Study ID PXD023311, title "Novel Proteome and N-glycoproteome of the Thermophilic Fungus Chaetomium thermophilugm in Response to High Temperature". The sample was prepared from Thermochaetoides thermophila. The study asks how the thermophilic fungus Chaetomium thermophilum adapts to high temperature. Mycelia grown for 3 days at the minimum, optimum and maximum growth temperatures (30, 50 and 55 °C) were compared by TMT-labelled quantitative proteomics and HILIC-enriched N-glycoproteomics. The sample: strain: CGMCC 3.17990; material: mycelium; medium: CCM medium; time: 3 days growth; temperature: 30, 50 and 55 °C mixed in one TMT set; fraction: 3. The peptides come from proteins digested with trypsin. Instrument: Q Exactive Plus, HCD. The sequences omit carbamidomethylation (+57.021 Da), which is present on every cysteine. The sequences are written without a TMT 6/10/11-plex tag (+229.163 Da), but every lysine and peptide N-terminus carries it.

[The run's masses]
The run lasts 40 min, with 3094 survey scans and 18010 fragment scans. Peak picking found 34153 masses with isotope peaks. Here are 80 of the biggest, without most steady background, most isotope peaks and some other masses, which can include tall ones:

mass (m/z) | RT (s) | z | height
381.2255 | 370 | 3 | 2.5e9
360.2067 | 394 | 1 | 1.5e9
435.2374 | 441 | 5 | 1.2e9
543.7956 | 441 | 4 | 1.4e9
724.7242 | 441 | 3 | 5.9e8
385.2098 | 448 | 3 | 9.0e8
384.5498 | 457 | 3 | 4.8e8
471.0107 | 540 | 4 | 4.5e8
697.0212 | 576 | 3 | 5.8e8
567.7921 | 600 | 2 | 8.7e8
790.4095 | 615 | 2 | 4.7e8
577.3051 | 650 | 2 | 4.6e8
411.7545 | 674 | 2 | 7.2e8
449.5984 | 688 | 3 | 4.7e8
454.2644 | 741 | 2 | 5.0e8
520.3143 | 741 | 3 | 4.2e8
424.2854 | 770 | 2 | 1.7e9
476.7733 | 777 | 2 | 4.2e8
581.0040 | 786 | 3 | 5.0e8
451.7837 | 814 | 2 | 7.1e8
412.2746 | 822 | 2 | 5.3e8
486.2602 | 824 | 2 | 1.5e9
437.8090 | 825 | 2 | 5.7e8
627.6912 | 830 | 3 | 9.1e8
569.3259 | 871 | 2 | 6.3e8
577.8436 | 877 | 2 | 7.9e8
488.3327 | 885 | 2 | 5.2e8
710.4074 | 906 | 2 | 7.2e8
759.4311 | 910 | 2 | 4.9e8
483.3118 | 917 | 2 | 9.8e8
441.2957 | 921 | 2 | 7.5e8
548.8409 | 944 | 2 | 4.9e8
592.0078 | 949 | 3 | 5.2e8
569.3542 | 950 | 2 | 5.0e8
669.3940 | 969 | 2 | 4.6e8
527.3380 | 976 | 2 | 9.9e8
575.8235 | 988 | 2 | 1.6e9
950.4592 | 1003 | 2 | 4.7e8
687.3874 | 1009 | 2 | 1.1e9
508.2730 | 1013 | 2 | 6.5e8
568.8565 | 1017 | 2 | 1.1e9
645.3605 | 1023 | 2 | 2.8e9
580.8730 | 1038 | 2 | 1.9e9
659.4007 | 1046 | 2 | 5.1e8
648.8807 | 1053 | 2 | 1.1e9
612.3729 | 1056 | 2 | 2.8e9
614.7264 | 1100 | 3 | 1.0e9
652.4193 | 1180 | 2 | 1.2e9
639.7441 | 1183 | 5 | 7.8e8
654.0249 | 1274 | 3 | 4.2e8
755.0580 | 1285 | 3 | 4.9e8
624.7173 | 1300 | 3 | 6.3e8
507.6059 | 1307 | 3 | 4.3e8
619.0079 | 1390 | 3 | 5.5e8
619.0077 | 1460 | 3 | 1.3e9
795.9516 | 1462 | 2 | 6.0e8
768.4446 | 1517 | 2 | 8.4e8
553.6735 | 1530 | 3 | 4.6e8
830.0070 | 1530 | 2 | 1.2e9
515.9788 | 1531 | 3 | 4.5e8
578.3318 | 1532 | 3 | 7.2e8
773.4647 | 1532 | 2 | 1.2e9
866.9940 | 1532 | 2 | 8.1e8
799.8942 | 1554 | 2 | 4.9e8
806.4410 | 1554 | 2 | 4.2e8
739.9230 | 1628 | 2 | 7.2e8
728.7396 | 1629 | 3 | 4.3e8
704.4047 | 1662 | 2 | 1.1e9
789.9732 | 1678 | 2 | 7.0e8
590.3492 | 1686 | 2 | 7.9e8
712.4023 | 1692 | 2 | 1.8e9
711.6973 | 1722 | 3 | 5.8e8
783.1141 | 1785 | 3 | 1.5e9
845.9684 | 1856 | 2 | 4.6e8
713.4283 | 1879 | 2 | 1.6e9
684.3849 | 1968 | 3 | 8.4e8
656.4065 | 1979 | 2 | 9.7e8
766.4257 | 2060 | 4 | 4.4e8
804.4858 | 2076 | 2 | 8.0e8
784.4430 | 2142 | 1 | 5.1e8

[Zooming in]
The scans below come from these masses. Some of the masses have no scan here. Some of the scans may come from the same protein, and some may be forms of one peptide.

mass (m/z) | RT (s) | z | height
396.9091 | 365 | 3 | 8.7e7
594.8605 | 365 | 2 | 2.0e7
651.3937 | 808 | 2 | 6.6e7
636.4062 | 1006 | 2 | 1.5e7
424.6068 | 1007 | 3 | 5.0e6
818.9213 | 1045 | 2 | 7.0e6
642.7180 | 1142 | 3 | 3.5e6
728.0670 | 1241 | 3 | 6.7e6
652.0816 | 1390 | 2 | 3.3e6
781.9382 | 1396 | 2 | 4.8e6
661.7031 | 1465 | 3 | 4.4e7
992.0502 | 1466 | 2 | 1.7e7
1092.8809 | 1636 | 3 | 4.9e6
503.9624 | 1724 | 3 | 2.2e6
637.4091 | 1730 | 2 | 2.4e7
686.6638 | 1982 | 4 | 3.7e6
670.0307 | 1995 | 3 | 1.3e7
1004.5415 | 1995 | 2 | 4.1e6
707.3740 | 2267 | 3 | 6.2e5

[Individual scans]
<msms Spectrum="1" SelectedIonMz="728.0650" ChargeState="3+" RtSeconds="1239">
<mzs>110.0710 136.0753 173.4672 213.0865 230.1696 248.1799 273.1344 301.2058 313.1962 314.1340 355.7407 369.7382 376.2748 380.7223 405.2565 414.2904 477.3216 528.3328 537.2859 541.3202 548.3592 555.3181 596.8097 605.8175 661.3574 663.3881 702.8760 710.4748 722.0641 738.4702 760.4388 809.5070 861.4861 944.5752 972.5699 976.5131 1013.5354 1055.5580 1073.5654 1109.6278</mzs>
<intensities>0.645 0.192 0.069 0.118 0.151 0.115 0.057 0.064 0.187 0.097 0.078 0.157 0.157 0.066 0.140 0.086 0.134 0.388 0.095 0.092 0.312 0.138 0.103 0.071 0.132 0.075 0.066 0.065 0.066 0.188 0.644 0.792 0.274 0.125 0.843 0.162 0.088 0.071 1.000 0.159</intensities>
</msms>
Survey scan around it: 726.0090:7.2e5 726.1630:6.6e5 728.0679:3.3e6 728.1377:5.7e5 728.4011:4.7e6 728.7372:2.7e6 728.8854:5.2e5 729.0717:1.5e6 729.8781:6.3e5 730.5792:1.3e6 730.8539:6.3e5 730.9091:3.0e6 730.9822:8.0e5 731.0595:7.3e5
Assignments: 110.07 -> Imm-H; 136.08 -> Imm-Y; 213.09 -> int. PD; 230.17 -> tag ion; 301.21 -> b1; 314.13 -> int. PDT; 376.27 -> y1; 380.72 -> y5(2+); 414.29 -> b2; 477.32 -> y2; 528.33 -> b3; 537.29 -> y8(2+); 548.36 -> y3; 555.32 -> b8(2+); 596.81 -> y9-H2O(2+); 605.82 -> y9(2+); 661.36 -> b10(2+); 663.39 -> y4; 702.88 -> b11-H2O(2+); 710.47 -> a5; 722.06 -> precursor-H2O(3+); 738.47 -> b5; 760.44 -> y5; 809.51 -> b6; 861.49 -> y6; 944.58 -> a7; 972.57 -> b7; 976.51 -> y7; 1055.56 -> y8-H2O; 1073.57 -> y8; 1109.63 -> b8
Interpretation: AINPLAYHPDTPDATK
Match confidence: 0.99
From: leucine--tRNA ligase (CTHT_0067600, G0SGU5, Chaetomium thermophilum)

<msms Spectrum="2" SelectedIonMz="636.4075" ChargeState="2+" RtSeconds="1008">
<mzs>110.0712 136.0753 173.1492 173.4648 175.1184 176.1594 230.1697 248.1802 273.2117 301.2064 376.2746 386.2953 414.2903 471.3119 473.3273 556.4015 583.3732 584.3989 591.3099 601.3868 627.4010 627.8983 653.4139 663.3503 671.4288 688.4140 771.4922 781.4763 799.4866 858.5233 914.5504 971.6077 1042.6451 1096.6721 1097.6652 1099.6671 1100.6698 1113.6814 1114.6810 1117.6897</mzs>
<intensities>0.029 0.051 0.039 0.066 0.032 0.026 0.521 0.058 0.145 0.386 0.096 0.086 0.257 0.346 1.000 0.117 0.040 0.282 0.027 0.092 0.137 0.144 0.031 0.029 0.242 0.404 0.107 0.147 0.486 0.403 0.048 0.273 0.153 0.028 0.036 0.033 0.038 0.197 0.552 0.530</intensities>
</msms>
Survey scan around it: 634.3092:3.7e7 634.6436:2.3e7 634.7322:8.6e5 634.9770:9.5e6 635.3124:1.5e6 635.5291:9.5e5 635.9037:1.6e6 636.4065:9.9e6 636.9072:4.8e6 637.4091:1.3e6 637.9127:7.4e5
Assignments: 230.17 -> tag ion; 376.27 -> y1; 471.31 -> b3; 473.33 -> y2; 583.37 -> y3-H2O; 601.39 -> y3; 627.40 -> precursor-H2O(2+); 627.90 -> precursor-NH3(2+); 653.41 -> b5-H2O; 671.43 -> b5; 771.49 -> a6; 781.48 -> b6-H2O; 799.49 -> b6
Interpretation: IGATVQPK
Match confidence: 0.55
Could also be: IAGTVQPK (0.35)
The order of two neighbouring residues is in doubt.
From: Actin cytoskeleton-regulatory complex protein SLA1 (CTHT_0003190, G0RZJ6, Chaetomium thermophilum), if the peptide is right

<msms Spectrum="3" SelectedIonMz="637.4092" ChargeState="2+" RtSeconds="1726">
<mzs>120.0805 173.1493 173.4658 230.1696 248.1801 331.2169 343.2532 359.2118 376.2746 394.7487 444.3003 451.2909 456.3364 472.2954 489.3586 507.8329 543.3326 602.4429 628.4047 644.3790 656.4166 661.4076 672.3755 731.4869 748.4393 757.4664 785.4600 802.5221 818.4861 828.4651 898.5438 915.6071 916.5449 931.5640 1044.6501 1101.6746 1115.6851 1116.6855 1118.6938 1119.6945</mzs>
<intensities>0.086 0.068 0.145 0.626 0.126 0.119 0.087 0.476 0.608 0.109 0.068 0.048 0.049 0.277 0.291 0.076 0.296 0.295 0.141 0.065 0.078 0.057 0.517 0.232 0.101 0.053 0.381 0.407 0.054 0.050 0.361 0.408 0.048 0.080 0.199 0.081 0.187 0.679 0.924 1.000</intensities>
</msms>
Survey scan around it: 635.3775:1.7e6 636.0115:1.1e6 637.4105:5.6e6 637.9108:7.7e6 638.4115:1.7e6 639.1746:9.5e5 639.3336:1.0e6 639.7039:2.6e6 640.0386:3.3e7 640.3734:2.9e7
Assignments: 230.17 -> tag ion; 331.22 -> a1; 359.21 -> b1; 376.27 -> y1; 444.30 -> a2; 472.30 -> b2; 489.36 -> y2; 543.33 -> b3; 602.44 -> y3; 628.40 -> precursor-H2O(2+); 644.38 -> a4; 672.38 -> b4; 731.49 -> y4; 757.47 -> a5; 785.46 -> b5; 802.52 -> y5; 898.54 -> b6; 915.61 -> y6
Interpretation: ELAELLK
Match confidence: 0.80
Could also be: ELAEILK (0.20)
The sequence fits with Ile and with Leu.
From: Uncharacterized protein (CTHT_0068610, G0SH41, Chaetomium thermophilum)

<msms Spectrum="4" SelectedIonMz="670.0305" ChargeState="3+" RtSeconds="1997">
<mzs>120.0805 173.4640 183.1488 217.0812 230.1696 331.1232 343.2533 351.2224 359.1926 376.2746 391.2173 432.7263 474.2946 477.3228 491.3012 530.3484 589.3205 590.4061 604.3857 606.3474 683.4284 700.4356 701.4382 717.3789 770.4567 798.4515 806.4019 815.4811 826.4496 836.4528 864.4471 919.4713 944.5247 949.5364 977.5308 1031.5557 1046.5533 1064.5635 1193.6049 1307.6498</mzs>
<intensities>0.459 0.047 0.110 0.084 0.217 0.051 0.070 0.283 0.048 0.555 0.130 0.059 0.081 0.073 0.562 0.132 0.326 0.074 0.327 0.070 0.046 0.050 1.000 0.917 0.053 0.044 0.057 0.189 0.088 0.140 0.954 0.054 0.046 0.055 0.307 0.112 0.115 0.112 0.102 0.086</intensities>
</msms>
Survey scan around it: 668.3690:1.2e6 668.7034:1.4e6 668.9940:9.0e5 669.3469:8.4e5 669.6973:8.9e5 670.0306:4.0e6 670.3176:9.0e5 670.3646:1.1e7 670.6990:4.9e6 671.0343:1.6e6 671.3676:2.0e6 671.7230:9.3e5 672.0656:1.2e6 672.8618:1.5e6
Assignments: 120.08 -> Imm-F; 217.08 -> int. SE; 230.17 -> tag ion; 331.12 -> int. SEN; 343.25 -> b1; 351.22 -> y4(2+); 376.27 -> y1; 474.29 -> b2; 491.30 -> y2; 589.32 -> b3; 604.39 -> y3; 683.43 -> y4-H2O; 701.44 -> y4; 717.38 -> b4; 798.45 -> y5-NH3; 815.48 -> y5; 836.45 -> a5; 864.45 -> b5; 944.52 -> y6; 949.54 -> a6; 977.53 -> b6; 1031.56 -> y7; 1046.55 -> b7-H2O; 1064.56 -> b7; 1193.60 -> b8; 1307.65 -> b9
Interpretation: LMDQFLSENPLDK
Match confidence: 0.99
From: Synaptobrevin homolog YKT6 (CTHT_0026260, G0S6C4, Chaetomium thermophilum)

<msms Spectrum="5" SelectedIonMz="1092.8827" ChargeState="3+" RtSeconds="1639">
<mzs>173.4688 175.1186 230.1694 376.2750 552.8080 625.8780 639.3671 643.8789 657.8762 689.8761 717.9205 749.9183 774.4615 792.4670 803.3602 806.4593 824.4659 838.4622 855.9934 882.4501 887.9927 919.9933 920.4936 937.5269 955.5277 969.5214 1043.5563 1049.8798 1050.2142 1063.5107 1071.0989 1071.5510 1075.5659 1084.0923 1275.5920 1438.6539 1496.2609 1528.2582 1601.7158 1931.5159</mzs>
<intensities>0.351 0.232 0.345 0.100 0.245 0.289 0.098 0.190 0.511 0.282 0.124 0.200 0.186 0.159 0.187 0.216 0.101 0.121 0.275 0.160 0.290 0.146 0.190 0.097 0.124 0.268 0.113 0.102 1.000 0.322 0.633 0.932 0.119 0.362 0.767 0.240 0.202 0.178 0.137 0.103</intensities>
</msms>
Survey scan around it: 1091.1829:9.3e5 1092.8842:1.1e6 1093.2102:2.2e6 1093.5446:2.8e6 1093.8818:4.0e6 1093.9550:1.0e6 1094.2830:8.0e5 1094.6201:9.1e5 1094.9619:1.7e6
Assignments: 175.12 -> y1; 230.17 -> tag ion; 689.88 -> b8(2+); 803.36 -> y7; 838.46 -> b11(2+); 919.99 -> b12(2+); 920.49 -> b12(2+) 13C; 1063.51 -> y9; 1071.55 -> precursor-CH4SO(3+); 1275.59 -> y11; 1438.65 -> y12; 1601.72 -> y13
Interpretation: EM(ox)ASM(ox)KPLPSIYYPDFIAANQEDR
Match confidence: 0.90
From: inositol-3-phosphate synthase (CTHT_0052500, G0SDP4, Chaetomium thermophilum)

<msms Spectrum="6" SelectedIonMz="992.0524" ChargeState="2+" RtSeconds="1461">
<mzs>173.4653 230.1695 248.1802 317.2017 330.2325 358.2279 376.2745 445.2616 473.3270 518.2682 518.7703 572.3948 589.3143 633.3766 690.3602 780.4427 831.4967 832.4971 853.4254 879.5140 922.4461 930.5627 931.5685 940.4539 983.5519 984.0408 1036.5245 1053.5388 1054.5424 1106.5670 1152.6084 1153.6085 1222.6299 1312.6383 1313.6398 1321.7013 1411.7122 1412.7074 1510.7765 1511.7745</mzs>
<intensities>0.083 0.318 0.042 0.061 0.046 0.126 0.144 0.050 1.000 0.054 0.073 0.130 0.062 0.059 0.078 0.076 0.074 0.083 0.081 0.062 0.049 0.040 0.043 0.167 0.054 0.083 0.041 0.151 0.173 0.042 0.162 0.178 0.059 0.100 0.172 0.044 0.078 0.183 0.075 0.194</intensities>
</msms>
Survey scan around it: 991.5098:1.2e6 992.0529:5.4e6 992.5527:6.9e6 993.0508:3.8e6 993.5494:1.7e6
Assignments: 230.17 -> tag ion; 330.23 -> a1; 358.23 -> b1; 376.27 -> y1; 445.26 -> b2; 473.33 -> y2; 572.39 -> y3; 589.31 -> b4; 690.36 -> b5; 831.50 -> y5; 853.43 -> b6; 922.45 -> b7-H2O; 930.56 -> y6; 931.57 -> y6 13C; 940.45 -> b7; 1053.54 -> b8; 1054.54 -> b8 13C; 1152.61 -> b9; 1153.61 -> b9 13C; 1312.64 -> b10; 1411.71 -> b11; 1510.78 -> b12
Interpretation: QSGSTYSLVCVVPK
Match confidence: 0.99
From: Carbon-sulfur lyase-like protein (CTHT_0051380, G0SDD3, Chaetomium thermophilum)
Probably co-isolated: SPNSNTYIVFGEAK, charge 2, m/z 993.04; its peaks: 633.38 -> y4; 780.44 -> y5; 879.51 -> y6; 1106.57 -> b8

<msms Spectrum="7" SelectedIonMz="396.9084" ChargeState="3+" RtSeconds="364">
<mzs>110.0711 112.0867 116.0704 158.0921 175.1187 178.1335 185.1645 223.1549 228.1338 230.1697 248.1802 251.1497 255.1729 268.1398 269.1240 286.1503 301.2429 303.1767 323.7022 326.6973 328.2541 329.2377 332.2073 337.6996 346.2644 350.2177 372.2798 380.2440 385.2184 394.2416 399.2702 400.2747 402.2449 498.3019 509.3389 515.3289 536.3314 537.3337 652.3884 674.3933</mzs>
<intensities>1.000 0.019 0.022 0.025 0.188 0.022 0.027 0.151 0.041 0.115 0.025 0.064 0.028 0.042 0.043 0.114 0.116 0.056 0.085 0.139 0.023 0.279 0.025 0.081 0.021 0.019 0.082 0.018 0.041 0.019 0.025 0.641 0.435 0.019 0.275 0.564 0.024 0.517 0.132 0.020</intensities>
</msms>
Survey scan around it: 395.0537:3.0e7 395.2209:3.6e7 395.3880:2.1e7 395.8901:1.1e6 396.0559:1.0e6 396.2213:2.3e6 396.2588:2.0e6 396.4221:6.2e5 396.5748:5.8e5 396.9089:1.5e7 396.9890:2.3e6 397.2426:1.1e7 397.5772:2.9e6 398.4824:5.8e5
Assignments: 110.07 -> Imm-H; 112.09 -> Imm-R-NH3; 158.09 -> y1-NH3; 175.12 -> y1; 223.15 -> int. HI-CO; 228.13 -> int. VQ; 230.17 -> tag ion; 251.15 -> int. HI; 286.15 -> y2-NH3; 301.24 -> a1; 303.18 -> y2; 326.70 -> y5(2+); 329.24 -> b1; 337.70 -> b4(2+); 350.22 -> int. HIV; 372.28 -> a2; 385.22 -> y3-NH3; 394.24 -> b5(2+); 400.27 -> b2; 402.24 -> y3; 498.30 -> y4-NH3; 509.34 -> a3; 515.33 -> y4; 537.33 -> b3; 652.39 -> y5; 674.39 -> b4
Interpretation: VAHHIVQR
Match confidence: 0.99
From: acetylornithine transaminase (CTHT_0015760, G0S227, Chaetomium thermophilum)

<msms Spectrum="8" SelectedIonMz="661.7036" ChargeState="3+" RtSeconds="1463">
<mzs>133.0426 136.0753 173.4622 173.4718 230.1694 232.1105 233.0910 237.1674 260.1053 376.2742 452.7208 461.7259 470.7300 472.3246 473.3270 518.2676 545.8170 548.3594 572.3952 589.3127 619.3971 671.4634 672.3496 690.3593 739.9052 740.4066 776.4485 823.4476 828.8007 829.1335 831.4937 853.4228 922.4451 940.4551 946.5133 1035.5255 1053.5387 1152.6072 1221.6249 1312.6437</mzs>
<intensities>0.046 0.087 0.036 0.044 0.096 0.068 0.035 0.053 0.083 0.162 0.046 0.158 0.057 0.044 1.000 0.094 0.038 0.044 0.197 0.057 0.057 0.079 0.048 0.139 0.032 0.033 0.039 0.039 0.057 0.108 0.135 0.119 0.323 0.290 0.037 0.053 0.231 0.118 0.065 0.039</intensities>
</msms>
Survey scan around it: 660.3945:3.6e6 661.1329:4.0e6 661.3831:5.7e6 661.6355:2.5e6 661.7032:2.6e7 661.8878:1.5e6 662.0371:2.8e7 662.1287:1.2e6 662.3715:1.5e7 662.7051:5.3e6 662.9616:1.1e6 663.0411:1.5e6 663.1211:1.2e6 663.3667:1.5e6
The same neutral mass as scan 6, in a different charge state and at about the same time. The peaks in common include scan 6's b7, b8, b9, b10, y1, y2, y3 and y5.
Assignments: 133.04 -> Imm-C(cam); 136.08 -> Imm-Y; 230.17 -> tag ion; 232.11 -> int. VC-CO; 237.17 -> y2(2+); 260.11 -> int. VC; 376.27 -> y1; 473.33 -> y2; 572.40 -> y3; 589.31 -> b4; 671.46 -> y4; 672.35 -> b5-H2O; 690.36 -> b5; 831.49 -> y5; 853.42 -> b6; 922.45 -> b7-H2O; 940.46 -> b7; 1035.53 -> b8-H2O; 1053.54 -> b8; 1152.61 -> b9; 1312.64 -> b10
Interpretation: QSGSTYSLVCVVPK
Match confidence: 0.99
From: Carbon-sulfur lyase-like protein (CTHT_0051380, G0SDD3, Chaetomium thermophilum)

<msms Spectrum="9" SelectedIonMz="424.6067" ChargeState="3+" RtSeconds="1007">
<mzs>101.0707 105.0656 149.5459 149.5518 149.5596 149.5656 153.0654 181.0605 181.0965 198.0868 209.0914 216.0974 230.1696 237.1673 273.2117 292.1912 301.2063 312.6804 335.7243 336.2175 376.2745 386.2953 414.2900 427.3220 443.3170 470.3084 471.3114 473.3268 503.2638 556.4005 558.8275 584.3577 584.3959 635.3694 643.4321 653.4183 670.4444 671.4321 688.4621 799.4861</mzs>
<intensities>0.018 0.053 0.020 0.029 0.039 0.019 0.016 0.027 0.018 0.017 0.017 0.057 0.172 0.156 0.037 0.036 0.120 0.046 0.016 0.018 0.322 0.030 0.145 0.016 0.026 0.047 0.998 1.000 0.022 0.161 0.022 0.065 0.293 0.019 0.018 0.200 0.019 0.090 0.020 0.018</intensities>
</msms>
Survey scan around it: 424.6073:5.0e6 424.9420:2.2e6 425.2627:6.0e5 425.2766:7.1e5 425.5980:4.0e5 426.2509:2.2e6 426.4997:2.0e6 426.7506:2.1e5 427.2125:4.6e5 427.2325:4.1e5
Assignments: 101.07 -> Imm-Q; 230.17 -> tag ion; 237.17 -> y2(2+); 376.27 -> y1; 443.32 -> a3; 471.31 -> b3; 473.33 -> y2; 584.36 -> y3-NH3; 643.43 -> a5; 653.42 -> b5-H2O; 671.43 -> b5; 799.49 -> b6
Interpretation: IGATVQPK
Match confidence: 0.90
From: Actin cytoskeleton-regulatory complex protein SLA1 (CTHT_0003190, G0RZJ6, Chaetomium thermophilum)

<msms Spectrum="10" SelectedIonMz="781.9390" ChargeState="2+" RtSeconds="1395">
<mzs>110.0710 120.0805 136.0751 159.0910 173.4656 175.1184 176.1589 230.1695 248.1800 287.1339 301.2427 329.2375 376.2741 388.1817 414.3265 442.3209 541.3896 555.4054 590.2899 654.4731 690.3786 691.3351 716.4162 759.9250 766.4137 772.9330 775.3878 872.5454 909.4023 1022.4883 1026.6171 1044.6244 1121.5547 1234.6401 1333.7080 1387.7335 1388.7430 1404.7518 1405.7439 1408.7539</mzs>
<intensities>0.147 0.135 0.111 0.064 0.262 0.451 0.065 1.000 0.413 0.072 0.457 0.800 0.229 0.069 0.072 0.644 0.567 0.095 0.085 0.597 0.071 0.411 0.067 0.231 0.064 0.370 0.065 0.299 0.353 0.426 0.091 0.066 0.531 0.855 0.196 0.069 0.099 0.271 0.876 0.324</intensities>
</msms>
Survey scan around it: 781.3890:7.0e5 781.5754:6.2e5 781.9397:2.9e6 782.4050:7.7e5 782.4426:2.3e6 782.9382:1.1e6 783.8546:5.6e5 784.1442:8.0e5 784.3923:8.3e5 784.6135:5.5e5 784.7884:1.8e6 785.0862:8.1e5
Assignments: 159.09 -> Imm-W; 175.12 -> y1; 230.17 -> tag ion; 287.13 -> y2-NH3; 301.24 -> a1; 329.24 -> b1; 388.18 -> y3-NH3; 414.33 -> a2; 442.32 -> b2; 541.39 -> b3; 590.29 -> y5; 654.47 -> b4; 691.34 -> y6; 772.93 -> precursor-H2O(2+); 872.55 -> b5; 909.40 -> y7; 1022.49 -> y8; 1026.62 -> b7-H2O; 1044.62 -> b7; 1121.55 -> y9; 1234.64 -> y10
Interpretation: VIVLW(diox)TANTER
Match confidence: 0.90
From: inositol-3-phosphate synthase (CTHT_0052500, G0SDP4, Chaetomium thermophilum)

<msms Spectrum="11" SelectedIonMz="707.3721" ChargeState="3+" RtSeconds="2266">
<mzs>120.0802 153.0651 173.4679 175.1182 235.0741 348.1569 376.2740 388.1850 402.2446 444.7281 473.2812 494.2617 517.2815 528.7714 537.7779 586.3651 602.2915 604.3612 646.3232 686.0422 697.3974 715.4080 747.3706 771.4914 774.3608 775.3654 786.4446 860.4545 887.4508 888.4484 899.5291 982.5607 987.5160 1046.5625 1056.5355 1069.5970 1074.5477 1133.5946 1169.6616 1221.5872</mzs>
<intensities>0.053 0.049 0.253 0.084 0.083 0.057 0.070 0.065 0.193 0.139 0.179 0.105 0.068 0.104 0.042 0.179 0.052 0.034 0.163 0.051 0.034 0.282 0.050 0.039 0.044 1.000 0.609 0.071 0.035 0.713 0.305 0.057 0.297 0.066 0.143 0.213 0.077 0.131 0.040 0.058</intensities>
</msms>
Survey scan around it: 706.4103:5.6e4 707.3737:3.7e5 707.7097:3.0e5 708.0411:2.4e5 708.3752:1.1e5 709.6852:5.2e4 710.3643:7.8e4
Assignments: 175.12 -> y1; 235.07 -> int. SM(ox); 348.16 -> int. SM(ox)L; 402.24 -> y4; 473.28 -> y5; 517.28 -> b3; 586.37 -> y6; 646.32 -> b4; 686.04 -> precursor-CH4SO(3+); 697.40 -> y7-H2O; 715.41 -> y7; 747.37 -> a5; 775.37 -> b5; 786.44 -> y8; 860.45 -> a6; 888.45 -> b6; 899.53 -> y9; 982.56 -> y10-CH4SO; 987.52 -> b7; 1046.56 -> y10; 1056.54 -> b8-H2O; 1069.60 -> y11-CH4SO; 1074.55 -> b8; 1133.59 -> y11; 1221.59 -> b9
Interpretation: DTAEEIVSM(ox)LAELAGAVR
Match confidence: 0.99
From: Actin cytoskeleton-regulatory complex protein SLA1 (CTHT_0003190, G0RZJ6, Chaetomium thermophilum)

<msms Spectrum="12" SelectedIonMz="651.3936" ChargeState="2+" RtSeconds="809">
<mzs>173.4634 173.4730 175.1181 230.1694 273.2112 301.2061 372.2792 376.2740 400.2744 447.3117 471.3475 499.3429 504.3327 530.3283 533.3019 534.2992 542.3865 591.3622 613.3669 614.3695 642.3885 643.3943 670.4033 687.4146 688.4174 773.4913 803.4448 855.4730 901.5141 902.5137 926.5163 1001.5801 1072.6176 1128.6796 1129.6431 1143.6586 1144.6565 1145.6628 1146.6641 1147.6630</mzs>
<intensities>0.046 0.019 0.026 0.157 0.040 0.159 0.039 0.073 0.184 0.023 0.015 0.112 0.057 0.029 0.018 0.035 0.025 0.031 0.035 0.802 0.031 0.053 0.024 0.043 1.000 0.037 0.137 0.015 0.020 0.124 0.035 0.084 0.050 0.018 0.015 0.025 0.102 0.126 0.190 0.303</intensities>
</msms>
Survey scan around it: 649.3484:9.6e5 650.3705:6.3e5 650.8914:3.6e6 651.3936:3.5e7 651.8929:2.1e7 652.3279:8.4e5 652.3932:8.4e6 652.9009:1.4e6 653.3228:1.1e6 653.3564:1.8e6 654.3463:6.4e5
Assignments: 230.17 -> tag ion; 273.21 -> a1; 301.21 -> b1; 372.28 -> a2; 376.27 -> y1; 400.27 -> b2; 447.31 -> y2; 471.35 -> a3; 499.34 -> b3; 504.33 -> y3; 591.36 -> y4; 614.37 -> b4; 642.39 -> precursor-H2O(2+); 670.40 -> y5-H2O; 688.42 -> y5; 803.44 -> y6; 855.47 -> b7; 902.51 -> y7; 926.52 -> b8; 1001.58 -> y8
Interpretation: AVVDPSGAK
Match confidence: 0.99
From: acetylornithine transaminase (CTHT_0015760, G0S227, Chaetomium thermophilum)

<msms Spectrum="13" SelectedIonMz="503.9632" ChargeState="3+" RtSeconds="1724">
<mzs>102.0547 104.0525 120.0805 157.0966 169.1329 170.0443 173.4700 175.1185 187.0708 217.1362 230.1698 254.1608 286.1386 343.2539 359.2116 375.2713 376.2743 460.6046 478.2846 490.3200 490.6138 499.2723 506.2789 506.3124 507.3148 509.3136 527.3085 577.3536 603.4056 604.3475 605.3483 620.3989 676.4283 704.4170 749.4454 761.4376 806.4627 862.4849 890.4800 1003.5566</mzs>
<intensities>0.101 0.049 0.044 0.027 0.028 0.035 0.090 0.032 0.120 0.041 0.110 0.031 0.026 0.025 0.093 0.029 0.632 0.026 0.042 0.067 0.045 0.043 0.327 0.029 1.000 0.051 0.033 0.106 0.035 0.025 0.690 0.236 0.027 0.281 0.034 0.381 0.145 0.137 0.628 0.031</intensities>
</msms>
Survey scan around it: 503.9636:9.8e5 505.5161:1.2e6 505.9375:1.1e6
Assignments: 102.05 -> Imm-E; 104.05 -> Imm-M; 120.08 -> Imm-F; 157.10 -> int. VG; 187.07 -> int. GE; 230.17 -> tag ion; 254.16 -> y2(2+); 286.14 -> int. VGE; 359.21 -> b1; 376.27 -> y1; 478.28 -> a2; 506.28 -> b2; 507.31 -> y2; 577.35 -> a3; 605.35 -> b3; 620.40 -> y3; 704.42 -> b4; 749.45 -> y4; 761.44 -> b5; 806.46 -> y5; 862.48 -> a6; 890.48 -> b6; 1003.56 -> b7
Interpretation: EFVVGEIMK
Match confidence: 0.99
From: leucine--tRNA ligase (CTHT_0067600, G0SGU5, Chaetomium thermophilum)

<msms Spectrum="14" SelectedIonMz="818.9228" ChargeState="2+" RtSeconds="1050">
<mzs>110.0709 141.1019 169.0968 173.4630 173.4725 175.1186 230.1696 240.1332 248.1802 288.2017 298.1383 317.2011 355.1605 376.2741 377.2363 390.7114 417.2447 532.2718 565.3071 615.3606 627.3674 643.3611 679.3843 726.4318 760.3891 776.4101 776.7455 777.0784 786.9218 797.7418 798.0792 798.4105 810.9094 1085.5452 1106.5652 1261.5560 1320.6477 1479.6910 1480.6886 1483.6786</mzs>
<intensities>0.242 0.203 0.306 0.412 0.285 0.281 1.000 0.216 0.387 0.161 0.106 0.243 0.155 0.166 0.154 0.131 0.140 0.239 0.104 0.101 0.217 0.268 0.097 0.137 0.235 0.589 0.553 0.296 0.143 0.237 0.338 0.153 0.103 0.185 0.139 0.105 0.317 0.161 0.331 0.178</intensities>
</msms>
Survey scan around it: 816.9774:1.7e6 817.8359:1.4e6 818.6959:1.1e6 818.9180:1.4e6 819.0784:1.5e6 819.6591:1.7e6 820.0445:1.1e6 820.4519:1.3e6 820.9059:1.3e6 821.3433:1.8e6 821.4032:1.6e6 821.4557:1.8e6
Assignments: 175.12 -> y1; 230.17 -> tag ion; 288.20 -> y2; 317.20 -> b1; 417.24 -> y3; 532.27 -> y4; 627.37 -> b4; 726.43 -> b5; 1320.65 -> y11
Interpretation: SPNVVYTDDEIR
Match confidence: 0.99
From: inositol-3-phosphate synthase (CTHT_0052500, G0SDP4, Chaetomium thermophilum)

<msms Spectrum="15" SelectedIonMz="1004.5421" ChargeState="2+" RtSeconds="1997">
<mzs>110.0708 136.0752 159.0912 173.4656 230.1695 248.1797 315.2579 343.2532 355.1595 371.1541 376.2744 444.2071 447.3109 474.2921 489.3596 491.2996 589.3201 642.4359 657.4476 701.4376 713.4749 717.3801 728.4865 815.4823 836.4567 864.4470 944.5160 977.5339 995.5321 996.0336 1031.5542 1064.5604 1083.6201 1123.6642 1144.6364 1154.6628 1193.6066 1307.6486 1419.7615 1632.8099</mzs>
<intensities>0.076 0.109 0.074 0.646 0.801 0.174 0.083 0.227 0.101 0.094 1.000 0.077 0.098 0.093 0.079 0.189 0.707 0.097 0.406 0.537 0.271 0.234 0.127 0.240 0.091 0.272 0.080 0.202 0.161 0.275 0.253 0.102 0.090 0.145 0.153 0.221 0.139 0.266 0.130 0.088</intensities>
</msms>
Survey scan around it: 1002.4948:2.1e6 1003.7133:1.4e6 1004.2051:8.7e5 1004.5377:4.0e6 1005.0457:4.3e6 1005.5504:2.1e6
Same neutral mass as scan 4, at another charge and at about the same time. Shared peaks include that scan's b8, b9, y1, y2, y4, y5, y6 and y7.
Assignments: 230.17 -> tag ion; 315.26 -> a1; 343.25 -> b1; 376.27 -> y1; 444.21 -> int. LSEN; 474.29 -> b2; 491.30 -> y2; 589.32 -> b3; 701.44 -> y4; 717.38 -> b4; 815.48 -> y5; 836.46 -> a5; 864.45 -> b5; 944.52 -> y6; 977.53 -> b6; 995.53 -> precursor-H2O(2+); 996.03 -> precursor-NH3(2+); 1031.55 -> y7; 1064.56 -> b7; 1144.64 -> y8; 1193.61 -> b8; 1307.65 -> b9; 1419.76 -> y10; 1632.81 -> b12
Interpretation: LMDQFLSENPLDK
Match confidence: 0.99
From: Synaptobrevin homolog YKT6 (CTHT_0026260, G0S6C4, Chaetomium thermophilum)

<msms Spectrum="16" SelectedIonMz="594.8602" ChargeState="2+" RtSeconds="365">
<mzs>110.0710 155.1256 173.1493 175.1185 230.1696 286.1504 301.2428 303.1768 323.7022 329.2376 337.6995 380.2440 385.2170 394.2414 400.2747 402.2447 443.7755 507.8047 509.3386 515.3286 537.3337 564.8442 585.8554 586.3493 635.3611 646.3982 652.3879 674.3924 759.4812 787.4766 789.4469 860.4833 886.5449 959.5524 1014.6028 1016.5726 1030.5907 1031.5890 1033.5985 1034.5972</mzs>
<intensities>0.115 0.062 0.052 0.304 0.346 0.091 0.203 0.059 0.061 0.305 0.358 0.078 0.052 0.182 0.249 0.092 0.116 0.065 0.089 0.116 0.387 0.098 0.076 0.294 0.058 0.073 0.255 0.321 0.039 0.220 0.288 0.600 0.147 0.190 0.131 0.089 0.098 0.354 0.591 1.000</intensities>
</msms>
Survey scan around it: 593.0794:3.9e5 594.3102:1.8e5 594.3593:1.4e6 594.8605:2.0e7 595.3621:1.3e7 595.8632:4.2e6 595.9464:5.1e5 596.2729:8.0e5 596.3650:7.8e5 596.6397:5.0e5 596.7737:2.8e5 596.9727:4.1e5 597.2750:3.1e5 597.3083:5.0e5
The same neutral mass as scan 7, in a different charge state and at about the same time. Shared peaks include that scan's b4, b4(2+), b5(2+), y1, y2, y3, y4 and y5.
Assignments: 110.07 -> Imm-H; 175.12 -> y1; 230.17 -> tag ion; 286.15 -> y2-NH3; 301.24 -> a1; 303.18 -> y2; 329.24 -> b1; 337.70 -> b4(2+); 385.22 -> y3-NH3; 394.24 -> b5(2+); 400.27 -> b2; 402.24 -> y3; 443.78 -> b6(2+); 507.80 -> b7(2+); 509.34 -> a3; 515.33 -> y4; 537.33 -> b3; 585.86 -> precursor-H2O(2+); 586.35 -> precursor-NH3(2+); 635.36 -> y5-NH3; 646.40 -> a4; 652.39 -> y5; 674.39 -> b4; 759.48 -> a5; 787.48 -> b5; 789.45 -> y6; 860.48 -> y7; 886.54 -> b6; 1014.60 -> b7
Interpretation: VAHHIVQR
Match confidence: 0.99
From: acetylornithine transaminase (CTHT_0015760, G0S227, Chaetomium thermophilum)

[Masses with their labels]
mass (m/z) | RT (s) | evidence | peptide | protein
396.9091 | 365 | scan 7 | VAHHIVQR | acetylornithine transaminase (G0S227)
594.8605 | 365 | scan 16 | VAHHIVQR | acetylornithine transaminase (G0S227)
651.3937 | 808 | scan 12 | AVVDPSGAK | acetylornithine transaminase (G0S227)
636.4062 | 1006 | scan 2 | IGATVQPK (uncertain) | Actin cytoskeleton-regulatory complex protein SLA1 (G0RZJ6), if the peptide is right
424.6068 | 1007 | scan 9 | IGATVQPK | Actin cytoskeleton-regulatory complex protein SLA1 (G0RZJ6)
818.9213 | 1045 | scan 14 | SPNVVYTDDEIR | inositol-3-phosphate synthase (G0SDP4)
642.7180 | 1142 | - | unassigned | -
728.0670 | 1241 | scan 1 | AINPLAYHPDTPDATK | leucine--tRNA ligase (G0SGU5)
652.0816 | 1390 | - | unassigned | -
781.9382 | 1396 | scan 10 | VIVLW(diox)TANTER | inositol-3-phosphate synthase (G0SDP4)
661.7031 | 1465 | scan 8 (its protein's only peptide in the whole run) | QSGSTYSLVCVVPK | Carbon-sulfur lyase-like protein (G0SDD3) (rests on one peptide)
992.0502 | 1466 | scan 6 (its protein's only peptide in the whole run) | QSGSTYSLVCVVPK | Carbon-sulfur lyase-like protein (G0SDD3) (rests on one peptide)
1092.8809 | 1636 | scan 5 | EM(ox)ASM(ox)KPLPSIYYPDFIAANQEDR | inositol-3-phosphate synthase (G0SDP4)
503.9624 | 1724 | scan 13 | EFVVGEIMK | leucine--tRNA ligase (G0SGU5)
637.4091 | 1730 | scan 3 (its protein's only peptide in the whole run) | ELAELLK (I or L uncertain) | Uncharacterized protein (G0SH41) (rests on one peptide)
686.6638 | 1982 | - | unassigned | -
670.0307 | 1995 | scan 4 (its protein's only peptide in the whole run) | LMDQFLSENPLDK | Synaptobrevin homolog YKT6 (G0S6C4) (rests on one peptide)
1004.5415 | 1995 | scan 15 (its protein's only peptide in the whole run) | LMDQFLSENPLDK | Synaptobrevin homolog YKT6 (G0S6C4) (rests on one peptide)
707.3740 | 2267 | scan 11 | DTAEEIVSM(ox)LAELAGAVR | Actin cytoskeleton-regulatory complex protein SLA1 (G0RZJ6)

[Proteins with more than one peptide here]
- Scans 1 and 13: 2 peptides of leucine--tRNA ligase (CTHT_0067600, G0SGU5, Chaetomium thermophilum). These scans cover residues 351-366 and 914-922 of its 941 residues.
- Scans 5, 10 and 14: 3 peptides of inositol-3-phosphate synthase (CTHT_0052500, G0SDP4, Chaetomium thermophilum). These scans cover residues 45-56, 204-227 and 261-271 of its 552 residues.
- Scans 7, 12 and 16: 2 peptides of acetylornithine transaminase (CTHT_0015760, G0S227, Chaetomium thermophilum). These scans cover residues 172-180 and 345-352 of its 452 residues.
- Scans 9 and 11: 2 peptides of Actin cytoskeleton-regulatory complex protein SLA1 (CTHT_0003190, G0RZJ6, Chaetomium thermophilum). These scans cover residues 383-400 and 677-684 of its 1265 residues. Scan 2 may belong here too.